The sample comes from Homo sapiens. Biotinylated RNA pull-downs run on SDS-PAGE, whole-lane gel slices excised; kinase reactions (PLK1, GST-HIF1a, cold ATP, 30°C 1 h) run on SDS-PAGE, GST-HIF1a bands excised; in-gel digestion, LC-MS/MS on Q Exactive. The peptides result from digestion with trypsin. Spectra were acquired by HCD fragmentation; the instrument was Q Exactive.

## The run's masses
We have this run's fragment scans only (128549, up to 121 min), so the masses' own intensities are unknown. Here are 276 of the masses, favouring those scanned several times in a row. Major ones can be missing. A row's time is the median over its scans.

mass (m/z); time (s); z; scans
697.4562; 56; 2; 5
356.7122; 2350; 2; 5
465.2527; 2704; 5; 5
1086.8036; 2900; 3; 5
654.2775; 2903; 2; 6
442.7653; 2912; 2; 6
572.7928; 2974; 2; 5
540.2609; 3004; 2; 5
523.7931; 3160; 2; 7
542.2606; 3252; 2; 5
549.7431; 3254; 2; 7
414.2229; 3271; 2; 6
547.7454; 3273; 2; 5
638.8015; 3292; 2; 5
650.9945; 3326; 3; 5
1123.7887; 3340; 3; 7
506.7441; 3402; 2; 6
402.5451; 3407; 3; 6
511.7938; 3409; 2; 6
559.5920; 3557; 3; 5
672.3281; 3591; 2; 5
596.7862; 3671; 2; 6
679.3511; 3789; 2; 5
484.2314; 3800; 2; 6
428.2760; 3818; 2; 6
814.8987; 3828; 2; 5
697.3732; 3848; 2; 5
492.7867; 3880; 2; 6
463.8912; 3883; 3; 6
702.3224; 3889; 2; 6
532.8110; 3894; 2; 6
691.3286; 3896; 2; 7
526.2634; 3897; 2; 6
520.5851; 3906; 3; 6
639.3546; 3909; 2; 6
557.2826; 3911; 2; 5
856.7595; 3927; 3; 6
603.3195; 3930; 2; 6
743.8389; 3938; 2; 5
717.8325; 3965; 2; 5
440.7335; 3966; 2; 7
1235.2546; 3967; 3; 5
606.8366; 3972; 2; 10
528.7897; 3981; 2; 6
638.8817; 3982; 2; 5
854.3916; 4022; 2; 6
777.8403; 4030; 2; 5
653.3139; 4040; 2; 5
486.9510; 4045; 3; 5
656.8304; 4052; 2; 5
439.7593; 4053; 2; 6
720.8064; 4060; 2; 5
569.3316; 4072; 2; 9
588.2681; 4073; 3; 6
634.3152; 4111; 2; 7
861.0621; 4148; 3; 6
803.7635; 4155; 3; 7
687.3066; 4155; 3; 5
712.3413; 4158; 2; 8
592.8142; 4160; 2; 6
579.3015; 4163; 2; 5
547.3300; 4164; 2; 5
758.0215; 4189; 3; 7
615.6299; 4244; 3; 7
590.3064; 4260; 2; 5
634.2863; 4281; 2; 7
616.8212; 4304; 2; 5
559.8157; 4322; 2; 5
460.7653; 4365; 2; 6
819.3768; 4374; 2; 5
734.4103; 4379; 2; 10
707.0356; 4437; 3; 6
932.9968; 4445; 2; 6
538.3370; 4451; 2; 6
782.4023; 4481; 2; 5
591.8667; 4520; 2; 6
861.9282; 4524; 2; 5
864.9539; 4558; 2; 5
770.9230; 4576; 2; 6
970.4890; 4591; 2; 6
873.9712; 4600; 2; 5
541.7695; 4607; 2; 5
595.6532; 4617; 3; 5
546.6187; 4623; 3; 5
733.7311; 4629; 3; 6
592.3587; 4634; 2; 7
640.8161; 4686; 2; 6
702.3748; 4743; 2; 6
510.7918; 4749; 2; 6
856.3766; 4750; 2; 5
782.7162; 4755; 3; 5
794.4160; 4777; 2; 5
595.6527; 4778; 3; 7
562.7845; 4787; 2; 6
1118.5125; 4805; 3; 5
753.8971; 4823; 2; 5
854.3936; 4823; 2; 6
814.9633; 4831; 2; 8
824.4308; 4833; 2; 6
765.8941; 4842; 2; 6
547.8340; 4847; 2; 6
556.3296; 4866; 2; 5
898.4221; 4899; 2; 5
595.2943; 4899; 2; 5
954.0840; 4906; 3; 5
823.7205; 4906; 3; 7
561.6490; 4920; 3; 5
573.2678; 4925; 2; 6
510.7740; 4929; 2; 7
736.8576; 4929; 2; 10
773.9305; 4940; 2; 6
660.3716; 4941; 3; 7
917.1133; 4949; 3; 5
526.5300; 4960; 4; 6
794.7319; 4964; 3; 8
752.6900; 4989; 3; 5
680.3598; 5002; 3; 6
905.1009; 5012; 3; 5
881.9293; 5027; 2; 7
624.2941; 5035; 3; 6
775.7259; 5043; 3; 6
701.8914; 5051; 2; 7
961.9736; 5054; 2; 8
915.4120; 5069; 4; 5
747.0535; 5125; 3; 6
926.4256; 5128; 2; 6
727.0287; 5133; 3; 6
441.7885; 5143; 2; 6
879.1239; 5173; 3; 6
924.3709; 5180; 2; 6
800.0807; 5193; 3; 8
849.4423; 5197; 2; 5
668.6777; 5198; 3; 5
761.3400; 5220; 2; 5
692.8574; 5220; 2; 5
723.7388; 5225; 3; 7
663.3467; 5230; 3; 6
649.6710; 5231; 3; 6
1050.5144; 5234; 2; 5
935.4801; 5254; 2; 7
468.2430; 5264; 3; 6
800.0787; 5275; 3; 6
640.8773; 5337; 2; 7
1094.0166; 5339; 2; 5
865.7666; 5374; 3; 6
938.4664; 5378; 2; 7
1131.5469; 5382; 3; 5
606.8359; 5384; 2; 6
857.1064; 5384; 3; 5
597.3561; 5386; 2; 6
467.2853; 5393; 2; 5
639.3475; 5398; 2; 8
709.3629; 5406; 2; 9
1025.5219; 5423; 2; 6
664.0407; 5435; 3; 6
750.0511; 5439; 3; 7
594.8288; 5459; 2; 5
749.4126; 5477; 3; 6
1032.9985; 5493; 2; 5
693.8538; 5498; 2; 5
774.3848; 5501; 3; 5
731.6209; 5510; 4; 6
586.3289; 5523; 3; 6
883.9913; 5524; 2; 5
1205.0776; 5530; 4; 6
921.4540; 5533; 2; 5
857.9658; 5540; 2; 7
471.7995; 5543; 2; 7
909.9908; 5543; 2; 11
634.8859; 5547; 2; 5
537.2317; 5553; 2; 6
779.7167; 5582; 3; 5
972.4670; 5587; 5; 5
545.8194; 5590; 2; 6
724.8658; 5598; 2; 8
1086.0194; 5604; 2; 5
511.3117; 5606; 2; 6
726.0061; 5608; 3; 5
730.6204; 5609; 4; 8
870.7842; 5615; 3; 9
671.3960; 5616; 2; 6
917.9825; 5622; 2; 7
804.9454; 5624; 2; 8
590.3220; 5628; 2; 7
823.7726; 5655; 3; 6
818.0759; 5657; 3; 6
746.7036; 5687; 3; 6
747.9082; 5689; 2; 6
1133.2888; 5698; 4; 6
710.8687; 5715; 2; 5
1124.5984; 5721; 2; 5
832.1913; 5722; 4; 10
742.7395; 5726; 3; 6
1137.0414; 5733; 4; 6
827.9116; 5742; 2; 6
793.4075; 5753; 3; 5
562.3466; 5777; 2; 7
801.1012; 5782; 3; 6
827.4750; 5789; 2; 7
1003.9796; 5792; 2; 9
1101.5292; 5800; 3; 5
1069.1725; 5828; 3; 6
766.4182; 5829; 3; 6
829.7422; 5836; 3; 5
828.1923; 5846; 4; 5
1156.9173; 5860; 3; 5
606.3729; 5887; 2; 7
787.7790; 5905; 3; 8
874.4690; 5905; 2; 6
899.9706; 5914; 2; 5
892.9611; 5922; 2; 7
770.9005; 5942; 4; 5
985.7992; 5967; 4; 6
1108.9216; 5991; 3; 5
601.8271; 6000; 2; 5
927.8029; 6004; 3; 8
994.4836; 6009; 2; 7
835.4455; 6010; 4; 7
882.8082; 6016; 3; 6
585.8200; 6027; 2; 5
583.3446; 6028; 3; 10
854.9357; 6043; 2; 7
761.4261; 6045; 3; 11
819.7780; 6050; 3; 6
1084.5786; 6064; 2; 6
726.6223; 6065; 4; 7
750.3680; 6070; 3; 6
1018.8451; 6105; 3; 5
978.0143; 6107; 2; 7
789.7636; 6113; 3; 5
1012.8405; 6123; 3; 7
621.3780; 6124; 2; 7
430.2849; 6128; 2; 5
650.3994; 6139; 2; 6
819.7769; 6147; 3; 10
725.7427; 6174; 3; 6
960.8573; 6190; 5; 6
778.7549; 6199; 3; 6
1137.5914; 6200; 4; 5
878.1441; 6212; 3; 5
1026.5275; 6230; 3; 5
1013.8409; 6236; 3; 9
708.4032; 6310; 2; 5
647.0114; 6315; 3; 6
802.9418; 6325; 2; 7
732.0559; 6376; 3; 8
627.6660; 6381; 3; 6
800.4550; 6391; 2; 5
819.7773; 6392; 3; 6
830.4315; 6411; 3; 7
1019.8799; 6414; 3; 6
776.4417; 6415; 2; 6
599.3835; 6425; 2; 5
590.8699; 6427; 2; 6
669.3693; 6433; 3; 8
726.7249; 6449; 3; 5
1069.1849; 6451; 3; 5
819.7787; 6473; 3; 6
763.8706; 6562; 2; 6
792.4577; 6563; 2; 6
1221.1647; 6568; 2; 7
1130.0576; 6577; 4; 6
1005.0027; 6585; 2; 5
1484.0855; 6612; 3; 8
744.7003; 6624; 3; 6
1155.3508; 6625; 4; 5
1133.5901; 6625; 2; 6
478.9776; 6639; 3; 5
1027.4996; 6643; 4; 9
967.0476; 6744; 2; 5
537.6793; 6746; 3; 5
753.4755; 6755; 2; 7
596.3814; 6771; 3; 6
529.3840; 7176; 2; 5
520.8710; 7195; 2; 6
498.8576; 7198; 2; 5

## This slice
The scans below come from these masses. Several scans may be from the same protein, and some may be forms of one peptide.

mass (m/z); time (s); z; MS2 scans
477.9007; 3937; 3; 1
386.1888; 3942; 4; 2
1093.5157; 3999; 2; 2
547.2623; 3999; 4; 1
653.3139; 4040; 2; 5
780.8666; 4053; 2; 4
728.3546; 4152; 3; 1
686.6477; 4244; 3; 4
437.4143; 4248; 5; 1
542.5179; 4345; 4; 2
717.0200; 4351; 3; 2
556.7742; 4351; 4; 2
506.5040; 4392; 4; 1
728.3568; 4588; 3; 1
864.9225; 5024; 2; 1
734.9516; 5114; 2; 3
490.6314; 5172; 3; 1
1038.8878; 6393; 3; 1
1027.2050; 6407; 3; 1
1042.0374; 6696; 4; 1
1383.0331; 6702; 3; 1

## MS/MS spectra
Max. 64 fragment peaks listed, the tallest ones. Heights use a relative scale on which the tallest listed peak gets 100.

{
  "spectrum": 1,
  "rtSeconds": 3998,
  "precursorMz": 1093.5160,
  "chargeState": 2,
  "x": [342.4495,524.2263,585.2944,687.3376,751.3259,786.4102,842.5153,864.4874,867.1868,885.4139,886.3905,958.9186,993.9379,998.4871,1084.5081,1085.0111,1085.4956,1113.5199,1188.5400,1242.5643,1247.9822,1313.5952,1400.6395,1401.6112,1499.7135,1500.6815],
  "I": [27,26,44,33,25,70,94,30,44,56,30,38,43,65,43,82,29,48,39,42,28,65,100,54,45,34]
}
Peptide: KAATGEEVSAEDLGGADLHC(cam)R
Confidence: 90%
From: Methylcrotonoyl-CoA carboxylase beta chain, mitochondrial (MCCC2, Q9HCC0)
Marked peaks: 585.2944 [y4]; 885.4139 [y8]; 998.4871 [y9]; 1113.5199 [y10]; 1242.5643 [y11]; 1313.5952 [y12]; 1400.6395 [y13]; 1499.7135 [y14]; 993.9379 [y19^2]; 687.3376 [b7]; 786.4102 [b8]; 1188.5400 [b12]; 1084.5081 [p-H2O^2]; 1085.0111 [p-NH3^2]

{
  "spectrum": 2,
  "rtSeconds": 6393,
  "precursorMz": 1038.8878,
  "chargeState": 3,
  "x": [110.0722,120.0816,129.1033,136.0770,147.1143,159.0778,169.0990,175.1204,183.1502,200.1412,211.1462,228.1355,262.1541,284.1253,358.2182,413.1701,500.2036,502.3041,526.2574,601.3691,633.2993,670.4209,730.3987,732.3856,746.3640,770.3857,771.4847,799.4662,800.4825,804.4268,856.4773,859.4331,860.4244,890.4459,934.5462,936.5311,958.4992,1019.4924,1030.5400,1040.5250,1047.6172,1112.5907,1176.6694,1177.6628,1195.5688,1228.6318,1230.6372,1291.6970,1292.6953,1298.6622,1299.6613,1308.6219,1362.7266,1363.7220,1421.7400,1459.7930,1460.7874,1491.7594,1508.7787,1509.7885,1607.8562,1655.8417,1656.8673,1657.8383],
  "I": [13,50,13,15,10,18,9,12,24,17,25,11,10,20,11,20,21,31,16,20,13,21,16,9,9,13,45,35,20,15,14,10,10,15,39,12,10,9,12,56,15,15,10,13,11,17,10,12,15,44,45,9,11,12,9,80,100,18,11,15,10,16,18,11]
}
Peptide: KLDVTIEPSEE(cam)PLFPADELYGIVGANLK
Confidence: 70%
From: Methylcrotonoyl-CoA carboxylase beta chain, mitochondrial (MCCC2, Q9HCC0), if the peptide is right
Marked peaks: 147.1143 [y1]; 502.3041 [y5]; 601.3691 [y6]; 771.4847 [y8]; 934.5462 [y9]; 1047.6172 [y10]; 1176.6694 [y11]; 1291.6970 [y12]; 1362.7266 [y13]; 1459.7930 [y14]; 730.3987 [y14^2]; 958.4992 [y26^3]; 670.4209 [b6]; 799.4662 [b7]; 1112.5907 [b10]; 1298.6622 [b11]; 1508.7787 [b13]; 1655.8417 [b14]; 129.1033 [y1-H2O]; 1491.7594 [b13-NH3]; 169.0990 [int. PA]; 183.1502 [int. PL-CO]; 200.1412 [int. NL-CO]; 211.1462 [int. PL]; 228.1355 [int. NL]; 284.1253 [int. E(cam)P]; 358.2182 [int. PLF]; 413.1701 [int. EE(cam)P]; 500.2036 [int. PSEE(cam)]; 526.2574 [int. EE(cam)PL]; 120.0816 [imm(F)]; 136.0770 [imm(Y)]; 1177.6628 [y11 isotope]; 1292.6953 [y12 isotope]; 1299.6613 [b11 isotope]; 1363.7220 [y13 isotope]; 1460.7874 [y14 isotope]; 1509.7885 [b13 isotope]

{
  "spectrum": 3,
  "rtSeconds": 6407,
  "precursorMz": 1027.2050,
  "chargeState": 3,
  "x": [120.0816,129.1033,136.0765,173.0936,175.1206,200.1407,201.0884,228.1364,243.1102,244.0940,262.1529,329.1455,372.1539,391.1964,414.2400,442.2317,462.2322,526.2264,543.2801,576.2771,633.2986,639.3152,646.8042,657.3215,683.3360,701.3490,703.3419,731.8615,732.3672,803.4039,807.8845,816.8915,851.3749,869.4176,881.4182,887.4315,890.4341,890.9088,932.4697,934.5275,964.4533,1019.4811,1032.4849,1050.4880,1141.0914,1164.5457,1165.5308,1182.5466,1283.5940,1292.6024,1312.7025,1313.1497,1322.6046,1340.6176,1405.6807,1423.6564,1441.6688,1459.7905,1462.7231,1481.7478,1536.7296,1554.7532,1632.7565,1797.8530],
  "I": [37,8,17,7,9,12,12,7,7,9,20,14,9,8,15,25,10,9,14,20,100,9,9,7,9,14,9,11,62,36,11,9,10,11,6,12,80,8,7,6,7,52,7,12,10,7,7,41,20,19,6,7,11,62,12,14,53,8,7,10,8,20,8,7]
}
Peptide: no peptide assigned

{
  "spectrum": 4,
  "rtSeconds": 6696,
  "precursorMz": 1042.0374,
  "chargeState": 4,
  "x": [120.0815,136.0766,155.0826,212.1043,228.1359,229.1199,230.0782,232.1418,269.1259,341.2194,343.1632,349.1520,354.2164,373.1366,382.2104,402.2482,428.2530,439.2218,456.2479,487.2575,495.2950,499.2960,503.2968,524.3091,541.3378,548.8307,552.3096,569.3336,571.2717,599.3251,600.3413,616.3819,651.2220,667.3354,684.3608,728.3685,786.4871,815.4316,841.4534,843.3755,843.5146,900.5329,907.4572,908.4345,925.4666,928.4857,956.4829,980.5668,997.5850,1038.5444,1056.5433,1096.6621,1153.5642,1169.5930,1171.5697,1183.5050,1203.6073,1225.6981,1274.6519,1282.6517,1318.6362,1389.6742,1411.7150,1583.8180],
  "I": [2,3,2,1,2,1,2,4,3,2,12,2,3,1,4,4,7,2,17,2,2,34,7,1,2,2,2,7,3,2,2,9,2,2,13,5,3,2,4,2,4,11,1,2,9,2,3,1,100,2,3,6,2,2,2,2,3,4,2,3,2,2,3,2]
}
Peptide: IDNLIDPGSPFLELSQFAGYQLYDNEEVPGGGIITGIGR
Confidence: 90%
From: Methylcrotonoyl-CoA carboxylase beta chain, mitochondrial (MCCC2, Q9HCC0)
Marked peaks: 232.1418 [y2]; 402.2482 [y4]; 503.2968 [y5]; 616.3819 [y6]; 786.4871 [y8]; 843.5146 [y9]; 900.5329 [y10]; 997.5850 [y11]; 499.2960 [y11^2]; 1096.6621 [y12]; 548.8307 [y12^2]; 1225.6981 [y13]; 1583.8180 [y16]; 229.1199 [b2]; 343.1632 [b3]; 456.2479 [b4]; 569.3336 [b5]; 684.3608 [b6]; 925.4666 [b9]; 1169.5930 [b11]; 1411.7150 [b13]; 980.5668 [y11-NH3]; 439.2218 [b4-NH3]; 552.3096 [b5-NH3]; 667.3354 [b6-NH3]; 907.4572 [b9-H2O]; 908.4345 [b9-NH3]; 428.2530 [a4]; 541.3378 [a5]; 155.0826 [int. PG]; 212.1043 [int. PGG]; 228.1359 [int. NL]; 230.0782 [int. DN]; 269.1259 [int. PGGG]; 341.2194 [int. NLI]; 349.1520 [int. GYQ]; 373.1366 [int. NEE]; 382.2104 [int. PGGGI]; 487.2575 [int. PFLE]; 495.2950 [int. PGGGII]; 599.3251 [int. PGSPFL]; 600.3413 [int. PFLEL]; 120.0815 [imm(F)]; 136.0766 [imm(Y)]

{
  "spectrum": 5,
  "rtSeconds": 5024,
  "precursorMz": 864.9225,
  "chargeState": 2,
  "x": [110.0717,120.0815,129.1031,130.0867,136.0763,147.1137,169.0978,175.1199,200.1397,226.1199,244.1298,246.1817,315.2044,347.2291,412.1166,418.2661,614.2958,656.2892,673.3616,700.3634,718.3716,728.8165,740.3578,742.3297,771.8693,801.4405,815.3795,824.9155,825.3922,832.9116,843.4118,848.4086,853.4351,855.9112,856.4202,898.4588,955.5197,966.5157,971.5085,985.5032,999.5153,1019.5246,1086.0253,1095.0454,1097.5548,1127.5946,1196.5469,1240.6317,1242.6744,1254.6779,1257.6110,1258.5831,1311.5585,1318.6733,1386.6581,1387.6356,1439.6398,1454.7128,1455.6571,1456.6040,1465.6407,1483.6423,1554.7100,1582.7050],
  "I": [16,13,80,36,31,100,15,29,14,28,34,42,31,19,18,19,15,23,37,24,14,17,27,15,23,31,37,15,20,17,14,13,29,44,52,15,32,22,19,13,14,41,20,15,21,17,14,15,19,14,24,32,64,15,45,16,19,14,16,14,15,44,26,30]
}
Peptide: VSGVEC(cam)MIIANDATVK plus a sodium ion in place of a proton (+21.982 Da), site not determined
Confidence: 90%
From: Methylcrotonoyl-CoA carboxylase beta chain, mitochondrial (MCCC2, Q9HCC0)
Marked peaks: 147.1137 [y1]; 246.1817 [y2]; 347.2291 [y3]; 418.2661 [y4]; 740.3578 [y7]; 853.4351 [y8]; 966.5157 [y9]; 1097.5548 [y10]; 1257.6110 [y11]; 1386.6581 [y12]; 771.8693 [y14^2]; 815.3795 [y15^2]; 244.1298 [b3]; 1311.5585 [b12]; 1483.6423 [b14]; 1582.7050 [b15]; 129.1031 [y1-H2O]; 130.0867 [y1-NH3]; 169.0978 [b2-H2O]; 226.1199 [b3-H2O]; 1465.6407 [b14-H2O]; 1455.6571 [a14]; 855.9112 [p-H2O^2]; 856.4202 [p-NH3^2]

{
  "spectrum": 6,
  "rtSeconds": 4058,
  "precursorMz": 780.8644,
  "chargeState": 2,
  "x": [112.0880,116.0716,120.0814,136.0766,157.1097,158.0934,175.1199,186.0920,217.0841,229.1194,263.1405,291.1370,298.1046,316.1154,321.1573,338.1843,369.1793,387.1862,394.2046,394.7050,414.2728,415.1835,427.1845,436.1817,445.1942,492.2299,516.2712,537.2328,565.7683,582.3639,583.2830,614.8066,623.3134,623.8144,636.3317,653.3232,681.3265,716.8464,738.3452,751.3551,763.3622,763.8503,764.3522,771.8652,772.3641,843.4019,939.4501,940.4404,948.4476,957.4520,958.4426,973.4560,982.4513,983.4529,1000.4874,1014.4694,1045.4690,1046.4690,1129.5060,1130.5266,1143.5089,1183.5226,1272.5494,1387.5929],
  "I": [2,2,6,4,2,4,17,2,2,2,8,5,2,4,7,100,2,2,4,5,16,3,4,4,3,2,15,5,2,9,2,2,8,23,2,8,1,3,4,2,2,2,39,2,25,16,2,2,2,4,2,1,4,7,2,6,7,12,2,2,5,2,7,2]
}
Peptide: Q(deam)ADVFPDRDHFGR
Confidence: 50%
From: Methylcrotonoyl-CoA carboxylase beta chain, mitochondrial (MCCC2, Q9HCC0), if the peptide is right
Marked peaks: 175.1199 [y1]; 516.2712 [y4]; 394.2046 [y6^2]; 623.3134 [y10^2]; 316.1154 [b3]; 415.1835 [b4]; 1045.4690 [b9]; 157.1097 [y1-H2O]; 158.0934 [y1-NH3]; 982.4513 [y8-NH3]; 298.1046 [b3-H2O]; 771.8652 [p-H2O^2]; 112.0880 [imm(R-NH3)]; 120.0814 [imm(F)]

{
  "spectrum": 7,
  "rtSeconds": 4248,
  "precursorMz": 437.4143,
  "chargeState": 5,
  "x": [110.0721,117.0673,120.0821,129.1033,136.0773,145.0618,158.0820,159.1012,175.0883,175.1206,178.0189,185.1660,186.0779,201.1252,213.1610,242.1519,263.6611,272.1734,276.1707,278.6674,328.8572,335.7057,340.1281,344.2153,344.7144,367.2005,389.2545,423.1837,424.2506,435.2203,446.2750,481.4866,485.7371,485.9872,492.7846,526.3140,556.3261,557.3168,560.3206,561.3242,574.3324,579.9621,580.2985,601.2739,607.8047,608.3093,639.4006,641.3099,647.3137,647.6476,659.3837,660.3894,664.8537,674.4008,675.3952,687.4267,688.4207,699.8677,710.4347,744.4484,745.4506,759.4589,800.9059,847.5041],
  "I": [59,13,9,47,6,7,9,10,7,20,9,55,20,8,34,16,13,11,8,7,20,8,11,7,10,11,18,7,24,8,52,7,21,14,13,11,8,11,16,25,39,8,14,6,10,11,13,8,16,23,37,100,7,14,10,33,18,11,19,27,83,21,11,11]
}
Peptide: SGVSDHW(ox)ALDDHHALHLTR
Confidence: 85%
From: Methylcrotonoyl-CoA carboxylase beta chain, mitochondrial (MCCC2, Q9HCC0)
Marked peaks: 175.1206 [y1]; 276.1707 [y2]; 389.2545 [y3]; 526.3140 [y4]; 263.6611 [y4^2]; 639.4006 [y5]; 710.4347 [y6]; 847.5041 [y7]; 424.2506 [y7^2]; 492.7846 [y8^2]; 328.8572 [y8^3]; 367.2005 [y9^3]; 607.8047 [y10^2]; 699.8677 [y12^2]; 800.9059 [y13^2]; 579.9621 [y14^3]; 647.3137 [y16^3]; 145.0618 [b2]; 117.0673 [a2]; 340.1281 [int. SDH]; 110.0721 [imm(H)]; 580.2985 [y14^3 isotope]; 608.3093 [y10^2 isotope]; 647.6476 [y16^3 isotope]

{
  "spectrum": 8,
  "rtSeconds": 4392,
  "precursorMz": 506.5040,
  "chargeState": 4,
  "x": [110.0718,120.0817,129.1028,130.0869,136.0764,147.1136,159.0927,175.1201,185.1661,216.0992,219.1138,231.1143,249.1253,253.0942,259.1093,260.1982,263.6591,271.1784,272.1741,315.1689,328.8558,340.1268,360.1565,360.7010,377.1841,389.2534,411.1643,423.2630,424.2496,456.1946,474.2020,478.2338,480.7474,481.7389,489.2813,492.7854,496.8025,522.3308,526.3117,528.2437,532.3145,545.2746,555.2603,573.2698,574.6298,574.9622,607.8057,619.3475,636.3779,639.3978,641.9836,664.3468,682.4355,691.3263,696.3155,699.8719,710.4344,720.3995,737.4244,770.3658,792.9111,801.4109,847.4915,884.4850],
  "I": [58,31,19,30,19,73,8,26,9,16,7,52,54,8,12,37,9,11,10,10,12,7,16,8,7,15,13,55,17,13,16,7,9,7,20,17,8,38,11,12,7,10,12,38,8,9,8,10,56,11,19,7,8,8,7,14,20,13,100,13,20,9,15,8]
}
Relative to scan 7, the neutral mass is about 160.05 Da lighter. The peaks in common include scan 7's y5, y6, y7, y7^2, y8^2, y8^3, y10^2 and y12^2.
Peptide: VSDHWALDDHHALHLTR
Confidence: 99%
From: Methylcrotonoyl-CoA carboxylase beta chain, mitochondrial (MCCC2, Q9HCC0)
Marked peaks: 175.1201 [y1]; 389.2534 [y3]; 526.3117 [y4]; 263.6591 [y4^2]; 639.3978 [y5]; 710.4344 [y6]; 847.4915 [y7]; 424.2496 [y7^2]; 492.7854 [y8^2]; 328.8558 [y8^3]; 607.8057 [y10^2]; 664.3468 [y11^2]; 699.8719 [y12^2]; 792.9111 [y13^2]; 574.6298 [y14^3]; 641.9836 [y16^3]; 481.7389 [y16^4]; 696.3155 [b6]; 340.1268 [int. SDH]; 110.0718 [imm(H)]; 159.0927 [imm(W)]; 574.9622 [y14^3 isotope]

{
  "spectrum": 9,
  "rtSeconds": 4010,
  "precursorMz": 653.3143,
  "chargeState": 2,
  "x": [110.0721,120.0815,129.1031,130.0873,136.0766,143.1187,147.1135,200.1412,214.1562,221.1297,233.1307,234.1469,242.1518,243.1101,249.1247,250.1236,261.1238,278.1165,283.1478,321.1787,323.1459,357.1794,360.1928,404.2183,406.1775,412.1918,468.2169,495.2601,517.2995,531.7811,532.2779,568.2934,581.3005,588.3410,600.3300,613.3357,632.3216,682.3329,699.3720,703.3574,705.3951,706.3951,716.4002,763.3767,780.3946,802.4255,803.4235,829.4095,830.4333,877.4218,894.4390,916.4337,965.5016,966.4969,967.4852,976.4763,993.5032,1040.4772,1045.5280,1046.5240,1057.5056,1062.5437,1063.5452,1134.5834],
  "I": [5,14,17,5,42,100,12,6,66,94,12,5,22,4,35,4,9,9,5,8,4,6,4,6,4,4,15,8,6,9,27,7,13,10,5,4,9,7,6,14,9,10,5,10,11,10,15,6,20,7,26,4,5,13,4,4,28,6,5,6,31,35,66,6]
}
Peptide: TFYNQAIM(ox)SSK
Confidence: 99%
From: Methylcrotonoyl-CoA carboxylase beta chain, mitochondrial (MCCC2, Q9HCC0)
Marked peaks: 147.1135 [y1]; 234.1469 [y2]; 321.1787 [y3]; 468.2169 [y4]; 581.3005 [y5]; 780.3946 [y7]; 894.4390 [y8]; 1057.5056 [y9]; 249.1247 [b2]; 412.1918 [b3]; 129.1031 [y1-H2O]; 130.0873 [y1-NH3]; 404.2183 [y4-CH4SO]; 517.2995 [y5-CH4SO]; 588.3410 [y6-CH4SO]; 716.4002 [y7-CH4SO]; 763.3767 [y7-NH3]; 877.4218 [y8-NH3]; 993.5032 [y9-CH4SO]; 1040.4772 [y9-NH3]; 221.1297 [a2]; 406.1775 [int. YNQ]; 120.0815 [imm(F)]; 136.0766 [imm(Y)]

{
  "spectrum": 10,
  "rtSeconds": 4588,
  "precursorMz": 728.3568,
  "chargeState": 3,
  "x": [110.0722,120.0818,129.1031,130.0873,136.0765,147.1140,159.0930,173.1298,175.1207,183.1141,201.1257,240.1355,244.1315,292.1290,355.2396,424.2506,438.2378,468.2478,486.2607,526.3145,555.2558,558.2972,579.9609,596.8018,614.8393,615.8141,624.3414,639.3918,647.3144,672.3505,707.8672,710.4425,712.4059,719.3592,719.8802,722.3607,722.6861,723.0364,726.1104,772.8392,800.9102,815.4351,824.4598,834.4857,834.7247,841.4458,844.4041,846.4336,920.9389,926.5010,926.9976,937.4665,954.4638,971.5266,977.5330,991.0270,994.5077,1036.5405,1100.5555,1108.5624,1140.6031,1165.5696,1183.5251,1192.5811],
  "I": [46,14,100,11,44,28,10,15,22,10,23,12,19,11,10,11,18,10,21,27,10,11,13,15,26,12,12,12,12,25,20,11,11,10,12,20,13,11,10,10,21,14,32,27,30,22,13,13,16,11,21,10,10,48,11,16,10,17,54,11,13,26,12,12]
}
The same neutral mass as scan 7, at another charge, but 6 min later. A modification may sit on another residue here, which would move the fragments between the two sites. Shared peaks include that scan's y1, y4, y5, y6, y7^2, y13^2 and y16^3.
Peptide: SGVSDHWALDDH(ox)HALHLTR
Confidence: 65%
Competing matches: SGVSDHWALDDHH(ox)ALHLTR (confidence 5%)
The site of the modification is ambiguous.
From: Methylcrotonoyl-CoA carboxylase beta chain, mitochondrial (MCCC2, Q9HCC0), if the peptide is right
Marked peaks for the first candidate: 175.1207 [y1]; 526.3145 [y4]; 639.3918 [y5]; 710.4425 [y6]; 424.2506 [y7^2]; 558.2972 [y9^2]; 615.8141 [y10^2]; 672.3505 [y11^2]; 707.8672 [y12^2]; 800.9102 [y13^2]; 647.3144 [y16^3]; 244.1315 [b3]; 292.1290 [b6^2]; 1183.5251 [b11]; 772.8392 [b14^2]; 954.4638 [b17^2]; 722.3607 [p-H2O^3]; 722.6861 [p-NH3^3]; 110.0722 [imm(H)]; 159.0930 [imm(W)]

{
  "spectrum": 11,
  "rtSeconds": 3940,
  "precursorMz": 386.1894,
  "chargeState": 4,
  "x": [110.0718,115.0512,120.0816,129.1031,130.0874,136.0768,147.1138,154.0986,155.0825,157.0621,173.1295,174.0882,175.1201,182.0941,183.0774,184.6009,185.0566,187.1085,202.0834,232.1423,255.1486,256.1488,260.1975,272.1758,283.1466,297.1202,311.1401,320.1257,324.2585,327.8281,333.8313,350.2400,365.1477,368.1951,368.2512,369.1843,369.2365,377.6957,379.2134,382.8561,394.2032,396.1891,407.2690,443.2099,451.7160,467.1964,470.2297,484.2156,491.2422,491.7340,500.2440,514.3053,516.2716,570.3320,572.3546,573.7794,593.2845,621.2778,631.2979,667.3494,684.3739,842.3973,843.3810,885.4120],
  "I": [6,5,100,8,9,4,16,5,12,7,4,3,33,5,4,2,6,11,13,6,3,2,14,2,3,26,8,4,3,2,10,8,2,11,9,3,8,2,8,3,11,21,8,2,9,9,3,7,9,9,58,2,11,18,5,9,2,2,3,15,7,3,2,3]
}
Peptide: QAD(-h2o)VFPDRDHFGR
Confidence: 85%
From: Methylcrotonoyl-CoA carboxylase beta chain, mitochondrial (MCCC2, Q9HCC0)
Marked peaks: 175.1201 [y1]; 232.1423 [y2]; 379.2134 [y3]; 516.2716 [y4]; 631.2979 [y5]; 394.2032 [y6^2]; 451.7160 [y7^2]; 500.2440 [y8^2]; 333.8313 [y8^3]; 573.7794 [y9^2]; 382.8561 [y9^3]; 297.1202 [b3]; 396.1891 [b4]; 443.2099 [y7-NH3^2]; 491.2422 [y8-H2O^2]; 491.7340 [y8-NH3^2]; 182.0941 [b2-H2O]; 183.0774 [b2-NH3]; 368.1951 [a4]; 484.2156 [int. PDRD]; 621.2778 [int. PDRDH]; 110.0718 [imm(H)]; 120.0816 [imm(F)]

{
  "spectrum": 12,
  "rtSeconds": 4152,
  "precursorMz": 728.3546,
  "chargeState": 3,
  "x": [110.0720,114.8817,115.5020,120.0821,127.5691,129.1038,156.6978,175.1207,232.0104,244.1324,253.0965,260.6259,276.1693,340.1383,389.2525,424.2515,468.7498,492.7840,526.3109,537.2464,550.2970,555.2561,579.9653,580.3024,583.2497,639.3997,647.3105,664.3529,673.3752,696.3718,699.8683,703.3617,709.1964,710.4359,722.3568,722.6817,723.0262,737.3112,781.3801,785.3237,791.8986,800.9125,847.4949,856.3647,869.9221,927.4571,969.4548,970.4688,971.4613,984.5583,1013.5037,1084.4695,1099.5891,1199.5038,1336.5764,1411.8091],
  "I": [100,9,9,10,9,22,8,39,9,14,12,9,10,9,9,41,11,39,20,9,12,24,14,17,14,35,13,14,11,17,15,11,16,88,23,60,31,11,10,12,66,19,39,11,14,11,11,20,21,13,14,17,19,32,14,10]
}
Same neutral mass as scan 7, in a different charge state, but 2 min earlier. Shared peaks include that scan's y5, y6, y7, y7^2, y8^2, y12^2, y13^2 and y16^3.
Peptide: SGVSDHW(ox)ALDDHHALHLTR
Confidence: 90%
From: Methylcrotonoyl-CoA carboxylase beta chain, mitochondrial (MCCC2, Q9HCC0)
Marked peaks: 175.1207 [y1]; 276.1693 [y2]; 389.2525 [y3]; 526.3109 [y4]; 639.3997 [y5]; 710.4359 [y6]; 847.4949 [y7]; 424.2515 [y7^2]; 984.5583 [y8]; 492.7840 [y8^2]; 1099.5891 [y9]; 550.2970 [y9^2]; 664.3529 [y11^2]; 699.8683 [y12^2]; 800.9125 [y13^2]; 970.4688 [y16^2]; 647.3105 [y16^3]; 244.1324 [b3]; 583.2497 [b6]; 785.3237 [b7]; 856.3647 [b8]; 969.4548 [b9]; 1084.4695 [b10]; 1199.5038 [b11]; 1336.5764 [b12]; 737.3112 [b13^2]; 791.8986 [y13-H2O^2]; 555.2561 [a6]; 722.3568 [p-H2O^3]; 722.6817 [p-NH3^3]; 253.0965 [int. DH]; 110.0720 [imm(H)]

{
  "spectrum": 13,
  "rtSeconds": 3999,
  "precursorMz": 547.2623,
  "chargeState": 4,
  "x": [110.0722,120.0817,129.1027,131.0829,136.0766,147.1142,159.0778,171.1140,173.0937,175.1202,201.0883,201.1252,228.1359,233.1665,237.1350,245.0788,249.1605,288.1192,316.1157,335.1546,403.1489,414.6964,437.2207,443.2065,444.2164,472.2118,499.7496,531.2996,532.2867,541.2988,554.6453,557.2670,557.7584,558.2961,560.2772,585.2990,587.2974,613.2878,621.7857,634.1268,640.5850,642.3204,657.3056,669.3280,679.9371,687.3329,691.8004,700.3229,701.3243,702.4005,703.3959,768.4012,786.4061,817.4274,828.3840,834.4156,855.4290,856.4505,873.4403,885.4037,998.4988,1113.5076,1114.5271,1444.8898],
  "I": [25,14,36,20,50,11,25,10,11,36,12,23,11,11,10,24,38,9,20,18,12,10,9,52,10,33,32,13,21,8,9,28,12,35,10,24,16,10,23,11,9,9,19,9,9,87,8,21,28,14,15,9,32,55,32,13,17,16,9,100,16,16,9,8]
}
The same neutral mass as scan 1, at another charge and at about the same time. The peaks in common include that scan's b7, b8, y4, y8, y9 and y10.
Peptide: KAATGEEVSAEDLGGADLHC(cam)R
Confidence: 99%
From: Methylcrotonoyl-CoA carboxylase beta chain, mitochondrial (MCCC2, Q9HCC0)
Marked peaks: 175.1202 [y1]; 335.1546 [y2]; 472.2118 [y3]; 585.2990 [y4]; 700.3229 [y5]; 828.3840 [y7]; 414.6964 [y7^2]; 885.4037 [y8]; 443.2065 [y8^2]; 998.4988 [y9]; 499.7496 [y9^2]; 1113.5076 [y10]; 557.2670 [y10^2]; 621.7857 [y11^2]; 657.3056 [y12^2]; 558.2961 [b6]; 687.3329 [b7]; 786.4061 [b8]; 873.4403 [b9]; 437.2207 [b9^2]; 669.3280 [b7-H2O]; 768.4012 [b8-H2O]; 855.4290 [b9-H2O]; 642.3204 [b13-H2O^2]; 131.0829 [int. TG-CO]; 159.0778 [int. TG]; 171.1140 [int. LG]; 173.0937 [int. AT]; 201.0883 [int. AE]; 228.1359 [int. LGG]; 245.0788 [int. ED]; 288.1192 [int. TGE]; 316.1157 [int. GEE]; 403.1489 [int. SAED]; 110.0722 [imm(H)]

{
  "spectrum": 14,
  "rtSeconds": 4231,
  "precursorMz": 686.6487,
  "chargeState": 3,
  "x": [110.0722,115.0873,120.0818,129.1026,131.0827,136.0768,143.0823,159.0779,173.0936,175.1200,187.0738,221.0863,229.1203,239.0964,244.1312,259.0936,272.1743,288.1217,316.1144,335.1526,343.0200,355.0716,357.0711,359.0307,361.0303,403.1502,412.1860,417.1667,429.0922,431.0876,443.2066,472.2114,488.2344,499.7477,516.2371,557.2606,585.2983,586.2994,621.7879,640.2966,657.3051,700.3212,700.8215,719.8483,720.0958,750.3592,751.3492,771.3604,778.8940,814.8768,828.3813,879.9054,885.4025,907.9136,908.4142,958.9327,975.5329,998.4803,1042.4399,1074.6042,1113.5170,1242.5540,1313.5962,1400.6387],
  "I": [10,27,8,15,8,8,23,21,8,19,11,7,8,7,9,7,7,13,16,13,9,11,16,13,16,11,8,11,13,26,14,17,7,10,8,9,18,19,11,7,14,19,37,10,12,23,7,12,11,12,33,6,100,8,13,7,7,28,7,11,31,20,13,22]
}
Relative to scan 1, the neutral mass is about 128.09 Da lighter. The peaks in common include that scan's y4, y8, y9, y10, y11, y12 and y13.
Peptide: AATGEEVSAEDLGGADLHC(cam)R
Confidence: 99%
From: Methylcrotonoyl-CoA carboxylase beta chain, mitochondrial (MCCC2, Q9HCC0)
Marked peaks: 175.1200 [y1]; 335.1526 [y2]; 472.2114 [y3]; 585.2983 [y4]; 700.3212 [y5]; 771.3604 [y6]; 828.3813 [y7]; 885.4025 [y8]; 443.2066 [y8^2]; 998.4803 [y9]; 499.7477 [y9^2]; 1113.5170 [y10]; 557.2606 [y10^2]; 1242.5540 [y11]; 621.7879 [y11^2]; 1313.5962 [y12]; 657.3051 [y12^2]; 1400.6387 [y13]; 700.8215 [y13^2]; 750.3592 [y14^2]; 814.8768 [y15^2]; 907.9136 [y17^2]; 143.0823 [b2]; 244.1312 [b3]; 412.1860 [b5-H2O]; 640.2966 [b7-H2O]; 1042.4399 [b11-H2O]; 115.0873 [a2]; 131.0827 [int. TG-CO]; 159.0779 [int. TG]; 173.0936 [int. AT]; 187.0738 [int. GE]; 229.1203 [int. EV]; 259.0936 [int. EE]; 288.1217 [int. TGE]; 316.1144 [int. GEE]; 403.1502 [int. SAED]; 417.1667 [int. TGEE]; 110.0722 [imm(H)]; 908.4142 [y17^2 isotope]

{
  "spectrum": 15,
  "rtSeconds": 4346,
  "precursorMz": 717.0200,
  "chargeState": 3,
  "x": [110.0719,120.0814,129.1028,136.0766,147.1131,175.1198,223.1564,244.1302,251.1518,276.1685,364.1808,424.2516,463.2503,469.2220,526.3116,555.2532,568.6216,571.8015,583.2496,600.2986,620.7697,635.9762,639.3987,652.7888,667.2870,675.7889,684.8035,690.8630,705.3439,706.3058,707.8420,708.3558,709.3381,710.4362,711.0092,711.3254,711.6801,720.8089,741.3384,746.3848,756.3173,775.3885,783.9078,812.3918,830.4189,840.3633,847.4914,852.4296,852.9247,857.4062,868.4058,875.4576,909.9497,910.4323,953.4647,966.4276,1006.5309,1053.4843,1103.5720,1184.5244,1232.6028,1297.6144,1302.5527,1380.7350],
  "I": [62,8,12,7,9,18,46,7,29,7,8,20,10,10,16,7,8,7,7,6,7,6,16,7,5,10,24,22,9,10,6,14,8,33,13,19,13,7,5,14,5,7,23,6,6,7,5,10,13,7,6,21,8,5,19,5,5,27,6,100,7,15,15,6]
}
Peptide: SGVSDHWALD(-h2o)DHHALHLTR
Confidence: 35%
Competing matches: SGVSDHWALDD(-h2o)HHALHLTR (confidence 35%)
The site of the modification is ambiguous.
From: Methylcrotonoyl-CoA carboxylase beta chain, mitochondrial (MCCC2, Q9HCC0), if the peptide is right
Marked peaks for the first candidate: 175.1198 [y1]; 276.1685 [y2]; 526.3116 [y4]; 639.3987 [y5]; 710.4362 [y6]; 847.4914 [y7]; 424.2516 [y7^2]; 1380.7350 [y12]; 690.8630 [y12^2]; 783.9078 [y13^2]; 852.4296 [y14^2]; 909.9497 [y15^2]; 635.9762 [y16^3]; 244.1302 [b3]; 583.2496 [b6]; 840.3633 [b8]; 953.4647 [b9]; 1302.5527 [b12]; 775.3885 [y13-NH3^2]; 555.2532 [a6]; 711.0092 [p-H2O^3]; 110.0719 [imm(H)]; 852.9247 [y14^2 isotope]

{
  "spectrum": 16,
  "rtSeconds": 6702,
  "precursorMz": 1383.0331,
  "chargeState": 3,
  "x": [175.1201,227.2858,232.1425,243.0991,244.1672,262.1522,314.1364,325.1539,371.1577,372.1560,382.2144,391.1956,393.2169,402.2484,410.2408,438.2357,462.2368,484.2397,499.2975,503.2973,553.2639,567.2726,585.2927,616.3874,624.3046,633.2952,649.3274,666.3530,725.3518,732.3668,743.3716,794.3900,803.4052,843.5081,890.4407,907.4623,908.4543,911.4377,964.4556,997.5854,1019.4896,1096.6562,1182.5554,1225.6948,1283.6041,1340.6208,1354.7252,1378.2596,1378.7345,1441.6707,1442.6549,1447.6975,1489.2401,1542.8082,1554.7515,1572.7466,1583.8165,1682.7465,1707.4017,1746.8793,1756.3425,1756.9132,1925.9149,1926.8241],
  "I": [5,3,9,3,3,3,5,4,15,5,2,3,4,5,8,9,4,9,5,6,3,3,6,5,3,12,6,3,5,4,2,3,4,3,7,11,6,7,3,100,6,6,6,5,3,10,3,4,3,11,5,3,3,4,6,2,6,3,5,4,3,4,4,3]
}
Peptide: ID(-h2o)NLIDPGSPFLELSQFAGYQLYDNEEVPGGGIITGIGR
Confidence: 35%
From: Methylcrotonoyl-CoA carboxylase beta chain, mitochondrial (MCCC2, Q9HCC0), if the peptide is right
Marked peaks: 175.1201 [y1]; 232.1425 [y2]; 402.2484 [y4]; 503.2973 [y5]; 616.3874 [y6]; 843.5081 [y9]; 997.5854 [y11]; 499.2975 [y11^2]; 1096.6562 [y12]; 1225.6948 [y13]; 1583.8165 [y16]; 1746.8793 [y17]; 325.1539 [b3]; 438.2357 [b4]; 666.3530 [b6]; 907.4623 [b9]; 649.3274 [b6-NH3]; 803.4052 [b8-NH3]; 890.4407 [b9-NH3]; 410.2408 [a4]; 382.2144 [int. PGGGI]; 462.2368 [int. GYQL]

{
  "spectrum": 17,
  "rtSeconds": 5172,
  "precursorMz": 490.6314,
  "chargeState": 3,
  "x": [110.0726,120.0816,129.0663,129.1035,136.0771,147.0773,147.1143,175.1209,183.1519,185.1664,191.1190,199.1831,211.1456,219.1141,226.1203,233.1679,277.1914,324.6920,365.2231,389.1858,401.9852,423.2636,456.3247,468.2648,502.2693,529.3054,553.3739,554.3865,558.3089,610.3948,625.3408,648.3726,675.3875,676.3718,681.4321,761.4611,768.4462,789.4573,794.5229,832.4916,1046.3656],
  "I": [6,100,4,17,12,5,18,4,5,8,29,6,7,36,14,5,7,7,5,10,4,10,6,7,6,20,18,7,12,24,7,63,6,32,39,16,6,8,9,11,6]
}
Peptide: KQ(deam)GTIFLAGPPLVK
Confidence: 95%
From: Methylcrotonoyl-CoA carboxylase beta chain, mitochondrial (MCCC2, Q9HCC0)
Marked peaks: 147.1143 [y1]; 456.3247 [y4]; 553.3739 [y5]; 277.1914 [y5^2]; 610.3948 [y6]; 681.4321 [y7]; 794.5229 [y8]; 529.3054 [b5]; 676.3718 [b6]; 789.4573 [b7]; 129.1035 [y1-H2O]; 648.3726 [a6]; 761.4611 [a7]; 129.0663 [int. AG]; 183.1519 [int. PL-CO]; 211.1456 [int. PL]; 226.1203 [int. AGP]; 365.2231 [int. GPPL]; 120.0816 [imm(F)]

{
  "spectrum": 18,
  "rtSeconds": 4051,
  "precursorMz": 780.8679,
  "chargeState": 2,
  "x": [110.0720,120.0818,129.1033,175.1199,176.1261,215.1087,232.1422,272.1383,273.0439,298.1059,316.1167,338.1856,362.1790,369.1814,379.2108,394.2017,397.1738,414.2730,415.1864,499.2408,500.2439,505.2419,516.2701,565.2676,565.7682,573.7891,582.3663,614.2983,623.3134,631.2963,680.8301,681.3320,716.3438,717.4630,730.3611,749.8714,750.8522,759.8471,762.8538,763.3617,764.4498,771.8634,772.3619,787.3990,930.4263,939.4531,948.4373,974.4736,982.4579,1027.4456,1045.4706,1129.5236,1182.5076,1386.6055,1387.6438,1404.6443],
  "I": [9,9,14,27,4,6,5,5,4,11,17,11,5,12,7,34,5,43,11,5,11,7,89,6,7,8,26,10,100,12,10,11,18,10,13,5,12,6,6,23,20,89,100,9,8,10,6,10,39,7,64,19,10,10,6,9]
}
Against scan 11, the neutral mass is about 18.99 Da heavier. Recurring here: scan 11's y1, y2, y3, y4, y5, y6^2 and y8^2. Moved by the same mass: that scan's b3 to 316.1167, b4 to 415.1864.
Peptide: Q(deam)ADVFPDRDHFGR
Confidence: 99%
From: Methylcrotonoyl-CoA carboxylase beta chain, mitochondrial (MCCC2, Q9HCC0)
Marked peaks: 175.1199 [y1]; 232.1422 [y2]; 379.2108 [y3]; 516.2701 [y4]; 631.2963 [y5]; 787.3990 [y6]; 394.2017 [y6^2]; 500.2439 [y8^2]; 623.3134 [y10^2]; 680.8301 [y11^2]; 716.3438 [y12^2]; 316.1167 [b3]; 415.1864 [b4]; 930.4263 [b8]; 1045.4706 [b9]; 1182.5076 [b10]; 1386.6055 [b12]; 362.1790 [y3-NH3]; 499.2408 [y4-NH3]; 982.4579 [y8-NH3]; 1129.5236 [y9-NH3]; 565.2676 [y9-NH3^2]; 614.2983 [y10-H2O^2]; 298.1059 [b3-H2O]; 397.1738 [b4-H2O]; 1027.4456 [b9-H2O]; 771.8634 [p-H2O^2]; 772.3619 [p-NH3^2]; 272.1383 [int. DR]; 110.0720 [imm(H)]; 120.0818 [imm(F)]; 565.7682 [y9-NH3^2 isotope]; 681.3320 [y11^2 isotope]

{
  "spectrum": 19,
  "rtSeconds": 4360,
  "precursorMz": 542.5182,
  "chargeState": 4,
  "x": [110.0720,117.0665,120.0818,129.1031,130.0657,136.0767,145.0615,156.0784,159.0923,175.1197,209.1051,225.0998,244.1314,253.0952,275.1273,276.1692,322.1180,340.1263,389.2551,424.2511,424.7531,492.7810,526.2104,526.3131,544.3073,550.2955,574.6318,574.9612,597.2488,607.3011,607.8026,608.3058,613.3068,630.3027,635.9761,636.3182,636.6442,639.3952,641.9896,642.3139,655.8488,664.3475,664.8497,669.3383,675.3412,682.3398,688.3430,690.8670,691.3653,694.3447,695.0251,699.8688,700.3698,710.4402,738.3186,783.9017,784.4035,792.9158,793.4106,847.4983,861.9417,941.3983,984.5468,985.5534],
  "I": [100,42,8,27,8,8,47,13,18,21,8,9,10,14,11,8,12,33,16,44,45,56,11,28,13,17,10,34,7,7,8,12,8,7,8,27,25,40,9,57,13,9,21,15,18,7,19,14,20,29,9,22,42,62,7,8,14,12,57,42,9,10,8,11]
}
Relative to scan 7, this peptide measures about 15.99 Da lighter. Recurring here: scan 7's y4, y5, y6, y7, y7^2, y8^2, y10^2 and y12^2. Moved by the same mass, divided by the ion's charge: scan 7's y13^2 to 792.9158, y14^3 to 574.6318, y16^3 to 641.9896.
Peptide: SGVSDHWALDDHHALHLTR
Confidence: 99%
From: Methylcrotonoyl-CoA carboxylase beta chain, mitochondrial (MCCC2, Q9HCC0)
Marked peaks: 175.1197 [y1]; 276.1692 [y2]; 389.2551 [y3]; 526.3131 [y4]; 639.3952 [y5]; 710.4402 [y6]; 847.4983 [y7]; 424.2511 [y7^2]; 984.5468 [y8]; 492.7810 [y8^2]; 550.2955 [y9^2]; 607.8026 [y10^2]; 664.3475 [y11^2]; 699.8688 [y12^2]; 792.9158 [y13^2]; 574.6318 [y14^3]; 641.9896 [y16^3]; 145.0615 [b2]; 244.1314 [b3]; 655.8488 [y11-NH3^2]; 690.8670 [y12-H2O^2]; 691.3653 [y12-NH3^2]; 783.9017 [y13-H2O^2]; 784.4035 [y13-NH3^2]; 117.0665 [a2]; 209.1051 [int. HA]; 225.0998 [int. DH-CO]; 253.0952 [int. DH]; 275.1273 [int. HH]; 322.1180 [int. SDH-H2O]; 340.1263 [int. SDH]; 526.2104 [int. SDHW]; 110.0720 [imm(H)]; 159.0923 [imm(W)]; 424.7531 [y7^2 isotope]

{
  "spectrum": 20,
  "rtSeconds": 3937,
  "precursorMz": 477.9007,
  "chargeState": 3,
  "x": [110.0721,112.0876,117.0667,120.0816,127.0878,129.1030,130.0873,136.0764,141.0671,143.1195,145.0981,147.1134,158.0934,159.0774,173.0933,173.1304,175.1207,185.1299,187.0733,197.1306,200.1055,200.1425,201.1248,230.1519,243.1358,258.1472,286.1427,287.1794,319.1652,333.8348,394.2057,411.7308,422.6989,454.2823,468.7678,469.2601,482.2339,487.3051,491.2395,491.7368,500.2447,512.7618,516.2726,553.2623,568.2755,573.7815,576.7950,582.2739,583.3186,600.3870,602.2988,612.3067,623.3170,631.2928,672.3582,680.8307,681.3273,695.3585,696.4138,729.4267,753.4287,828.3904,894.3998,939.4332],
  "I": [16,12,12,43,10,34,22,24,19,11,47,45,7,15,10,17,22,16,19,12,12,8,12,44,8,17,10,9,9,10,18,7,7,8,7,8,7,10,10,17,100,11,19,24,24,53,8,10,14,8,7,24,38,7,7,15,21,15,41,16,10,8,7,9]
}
Against scan 11, this peptide measures about 110.05 Da lighter. Shared peaks include scan 11's y1, y4, y6^2, y8^2 and y9^2. Shifted by that mass: that scan's b3 to 187.0733 (b2 here), b4 to 286.1427 (b3 here).
Peptide: ADVFPDRDHFGR
Confidence: 99%
From: Methylcrotonoyl-CoA carboxylase beta chain, mitochondrial (MCCC2, Q9HCC0)
Marked peaks: 175.1207 [y1]; 516.2726 [y4]; 394.2057 [y6^2]; 500.2447 [y8^2]; 573.7815 [y9^2]; 623.3170 [y10^2]; 680.8307 [y11^2]; 187.0733 [b2]; 286.1427 [b3]; 158.0934 [y1-NH3]; 491.2395 [y8-H2O^2]; 491.7368 [y8-NH3^2]; 159.0774 [a2]; 258.1472 [a3]; 110.0721 [imm(H)]; 112.0876 [imm(R-NH3)]; 120.0816 [imm(F)]; 681.3273 [y11^2 isotope]

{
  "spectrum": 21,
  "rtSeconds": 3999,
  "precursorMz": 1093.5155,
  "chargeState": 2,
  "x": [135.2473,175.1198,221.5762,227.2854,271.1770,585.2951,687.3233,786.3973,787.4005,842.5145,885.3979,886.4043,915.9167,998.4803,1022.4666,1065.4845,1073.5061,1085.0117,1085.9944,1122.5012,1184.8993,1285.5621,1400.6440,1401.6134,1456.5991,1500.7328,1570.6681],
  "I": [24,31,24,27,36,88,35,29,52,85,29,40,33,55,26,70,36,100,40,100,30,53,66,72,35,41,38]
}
The same precursor as scan 1 and at about the same time. The peaks in common include scan 1's b7, b8, y4, y8, y9 and y13.
Peptide: KAATGEEVSAEDLGGADLHC(cam)R
Confidence: 90%
From: Methylcrotonoyl-CoA carboxylase beta chain, mitochondrial (MCCC2, Q9HCC0)
Marked peaks: 175.1198 [y1]; 585.2951 [y4]; 885.3979 [y8]; 998.4803 [y9]; 1400.6440 [y13]; 271.1770 [b3]; 687.3233 [b7]; 786.3973 [b8]; 1073.5061 [b11]; 1085.0117 [p-NH3^2]

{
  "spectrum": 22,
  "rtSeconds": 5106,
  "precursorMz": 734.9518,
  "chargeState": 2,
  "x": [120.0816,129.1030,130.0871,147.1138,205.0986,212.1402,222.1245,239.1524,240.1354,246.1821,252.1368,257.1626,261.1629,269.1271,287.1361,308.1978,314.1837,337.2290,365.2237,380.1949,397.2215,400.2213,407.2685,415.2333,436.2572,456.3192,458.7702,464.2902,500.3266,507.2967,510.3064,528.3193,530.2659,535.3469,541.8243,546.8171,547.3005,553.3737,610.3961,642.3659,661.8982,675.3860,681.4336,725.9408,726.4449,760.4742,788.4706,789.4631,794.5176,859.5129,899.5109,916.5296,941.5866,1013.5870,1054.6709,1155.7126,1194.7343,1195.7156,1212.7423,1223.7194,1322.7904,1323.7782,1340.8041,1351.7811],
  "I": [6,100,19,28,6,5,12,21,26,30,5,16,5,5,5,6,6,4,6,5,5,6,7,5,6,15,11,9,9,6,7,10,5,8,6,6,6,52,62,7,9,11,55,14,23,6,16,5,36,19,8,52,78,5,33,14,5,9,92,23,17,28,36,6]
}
Compared with scan 17, this peptide measures about 0.98 Da lighter. The peaks in common include that scan's y1, y4, y5, y6, y7 and y8. Shifted by that mass: that scan's b5 to 528.3193, b6 to 675.3860, b7 to 788.4706.
Peptide: KQGTIFLAGPPLVK
Confidence: 99%
From: Methylcrotonoyl-CoA carboxylase beta chain, mitochondrial (MCCC2, Q9HCC0)
Marked peaks: 147.1138 [y1]; 246.1821 [y2]; 456.3192 [y4]; 553.3737 [y5]; 610.3961 [y6]; 681.4336 [y7]; 794.5176 [y8]; 941.5866 [y9]; 1054.6709 [y10]; 1155.7126 [y11]; 1212.7423 [y12]; 1340.8041 [y13]; 257.1626 [b2]; 314.1837 [b3]; 415.2333 [b4]; 528.3193 [b5]; 675.3860 [b6]; 788.4706 [b7]; 859.5129 [b8]; 916.5296 [b9]; 458.7702 [b9^2]; 1013.5870 [b10]; 507.2967 [b10^2]; 1223.7194 [b12]; 1322.7904 [b13]; 661.8982 [b13^2]; 129.1030 [y1-H2O]; 130.0871 [y1-NH3]; 1194.7343 [y12-H2O]; 1195.7156 [y12-NH3]; 1323.7782 [y13-NH3]; 239.1524 [b2-H2O]; 240.1354 [b2-NH3]; 397.2215 [b4-H2O]; 510.3064 [b5-H2O]; 899.5109 [b9-NH3]; 546.8171 [b11-H2O^2]; 760.4742 [a7]; 725.9408 [p-H2O^2]; 726.4449 [p-NH3^2]; 252.1368 [int. GPP]; 261.1629 [int. IF]; 269.1271 [int. QGT-H2O]; 287.1361 [int. QGT]; 308.1978 [int. PPL]; 400.2213 [int. QGTI]; 407.2685 [int. PPLV]; 120.0816 [imm(F)]

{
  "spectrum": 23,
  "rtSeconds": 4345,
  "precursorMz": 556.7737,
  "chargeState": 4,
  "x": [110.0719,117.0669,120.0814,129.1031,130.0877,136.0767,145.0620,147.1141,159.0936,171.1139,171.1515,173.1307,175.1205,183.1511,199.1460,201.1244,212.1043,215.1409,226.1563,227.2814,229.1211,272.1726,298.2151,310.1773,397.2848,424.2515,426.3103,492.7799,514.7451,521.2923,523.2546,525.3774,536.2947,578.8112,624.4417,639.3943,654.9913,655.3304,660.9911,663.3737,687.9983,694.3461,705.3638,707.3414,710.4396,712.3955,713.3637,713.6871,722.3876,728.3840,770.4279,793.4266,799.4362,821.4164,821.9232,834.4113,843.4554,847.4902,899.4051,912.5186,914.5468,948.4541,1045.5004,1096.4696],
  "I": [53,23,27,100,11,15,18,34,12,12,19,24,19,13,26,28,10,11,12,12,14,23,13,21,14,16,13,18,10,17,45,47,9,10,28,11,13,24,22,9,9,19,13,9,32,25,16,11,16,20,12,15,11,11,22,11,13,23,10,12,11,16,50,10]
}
Against scan 19, the neutral mass is about 57.02 Da heavier. Shared peaks include scan 19's b2, y1, y5, y6, y7 and y7^2. Shifted by that mass, divided by the ion's charge: scan 19's y8^2 to 521.2923, y9^2 to 578.8112, y12^2 to 728.3840, y13^2 to 821.4164, y16^3 to 660.9911.
Peptide: SGVSDHWALDDH(cam)HALHLTR
Confidence: 60%
Competing matches: SGVSDHWALDD(cam)HHALHLTR (confidence 15%)
The site of the modification is ambiguous.
From: Methylcrotonoyl-CoA carboxylase beta chain, mitochondrial (MCCC2, Q9HCC0), if the peptide is right
Marked peaks for the first candidate: 175.1205 [y1]; 639.3943 [y5]; 710.4396 [y6]; 847.4902 [y7]; 424.2515 [y7^2]; 521.2923 [y8^2]; 578.8112 [y9^2]; 728.3840 [y12^2]; 821.4164 [y13^2]; 660.9911 [y16^3]; 145.0620 [b2]; 117.0669 [a2]; 110.0719 [imm(H)]; 159.0936 [imm(W)]

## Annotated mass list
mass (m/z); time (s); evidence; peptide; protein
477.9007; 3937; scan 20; ADVFPDRDHFGR; MCCC2
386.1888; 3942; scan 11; QAD(-h2o)VFPDRDHFGR; MCCC2
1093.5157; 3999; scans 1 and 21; KAATGEEVSAEDLGGADLHC(cam)R; MCCC2
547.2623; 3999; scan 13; KAATGEEVSAEDLGGADLHC(cam)R; MCCC2
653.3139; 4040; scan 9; TFYNQAIM(ox)SSK; MCCC2
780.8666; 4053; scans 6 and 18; Q(deam)ADVFPDRDHFGR; MCCC2
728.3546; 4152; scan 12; SGVSDHW(ox)ALDDHHALHLTR; MCCC2
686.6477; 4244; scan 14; AATGEEVSAEDLGGADLHC(cam)R; MCCC2
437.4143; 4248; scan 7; SGVSDHW(ox)ALDDHHALHLTR; MCCC2
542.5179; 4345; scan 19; SGVSDHWALDDHHALHLTR; MCCC2
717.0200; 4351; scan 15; SGVSDHWALD(-h2o)DHHALHLTR (only a guess); MCCC2, if the peptide is right
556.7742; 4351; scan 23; SGVSDHWALDDH(cam)HALHLTR (uncertain); MCCC2, if the peptide is right
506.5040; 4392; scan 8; VSDHWALDDHHALHLTR; MCCC2
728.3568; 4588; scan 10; SGVSDHWALDDH(ox)HALHLTR (uncertain); MCCC2, if the peptide is right
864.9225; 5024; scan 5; VSGVEC(cam)MIIANDATVK, carrying a sodium ion in place of a proton (+21.982 Da) at an undetermined site; MCCC2
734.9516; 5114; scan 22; KQGTIFLAGPPLVK; MCCC2
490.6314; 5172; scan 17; KQ(deam)GTIFLAGPPLVK; MCCC2
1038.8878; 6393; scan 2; KLDVTIEPSEE(cam)PLFPADELYGIVGANLK (uncertain); MCCC2, if the peptide is right
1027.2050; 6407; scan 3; unknown; -
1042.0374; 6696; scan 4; IDNLIDPGSPFLELSQFAGYQLYDNEEVPGGGIITGIGR; MCCC2
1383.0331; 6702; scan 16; ID(-h2o)NLIDPGSPFLELSQFAGYQLYDNEEVPGGGIITGIGR (only a guess); MCCC2, if the peptide is right

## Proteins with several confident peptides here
- Scans 1, 4, 5, 7, 8, 9, 11, 12, 13, 14, 17, 18, 19, 20, 21 and 22: 10 peptides of Methylcrotonoyl-CoA carboxylase beta chain, mitochondrial (MCCC2, Q9HCC0). These scans cover residues 87-141, 181-204, 235-268 and 270-288 of its 563 residues. Scans 2, 6, 10, 15, 16 and 23 may belong here too.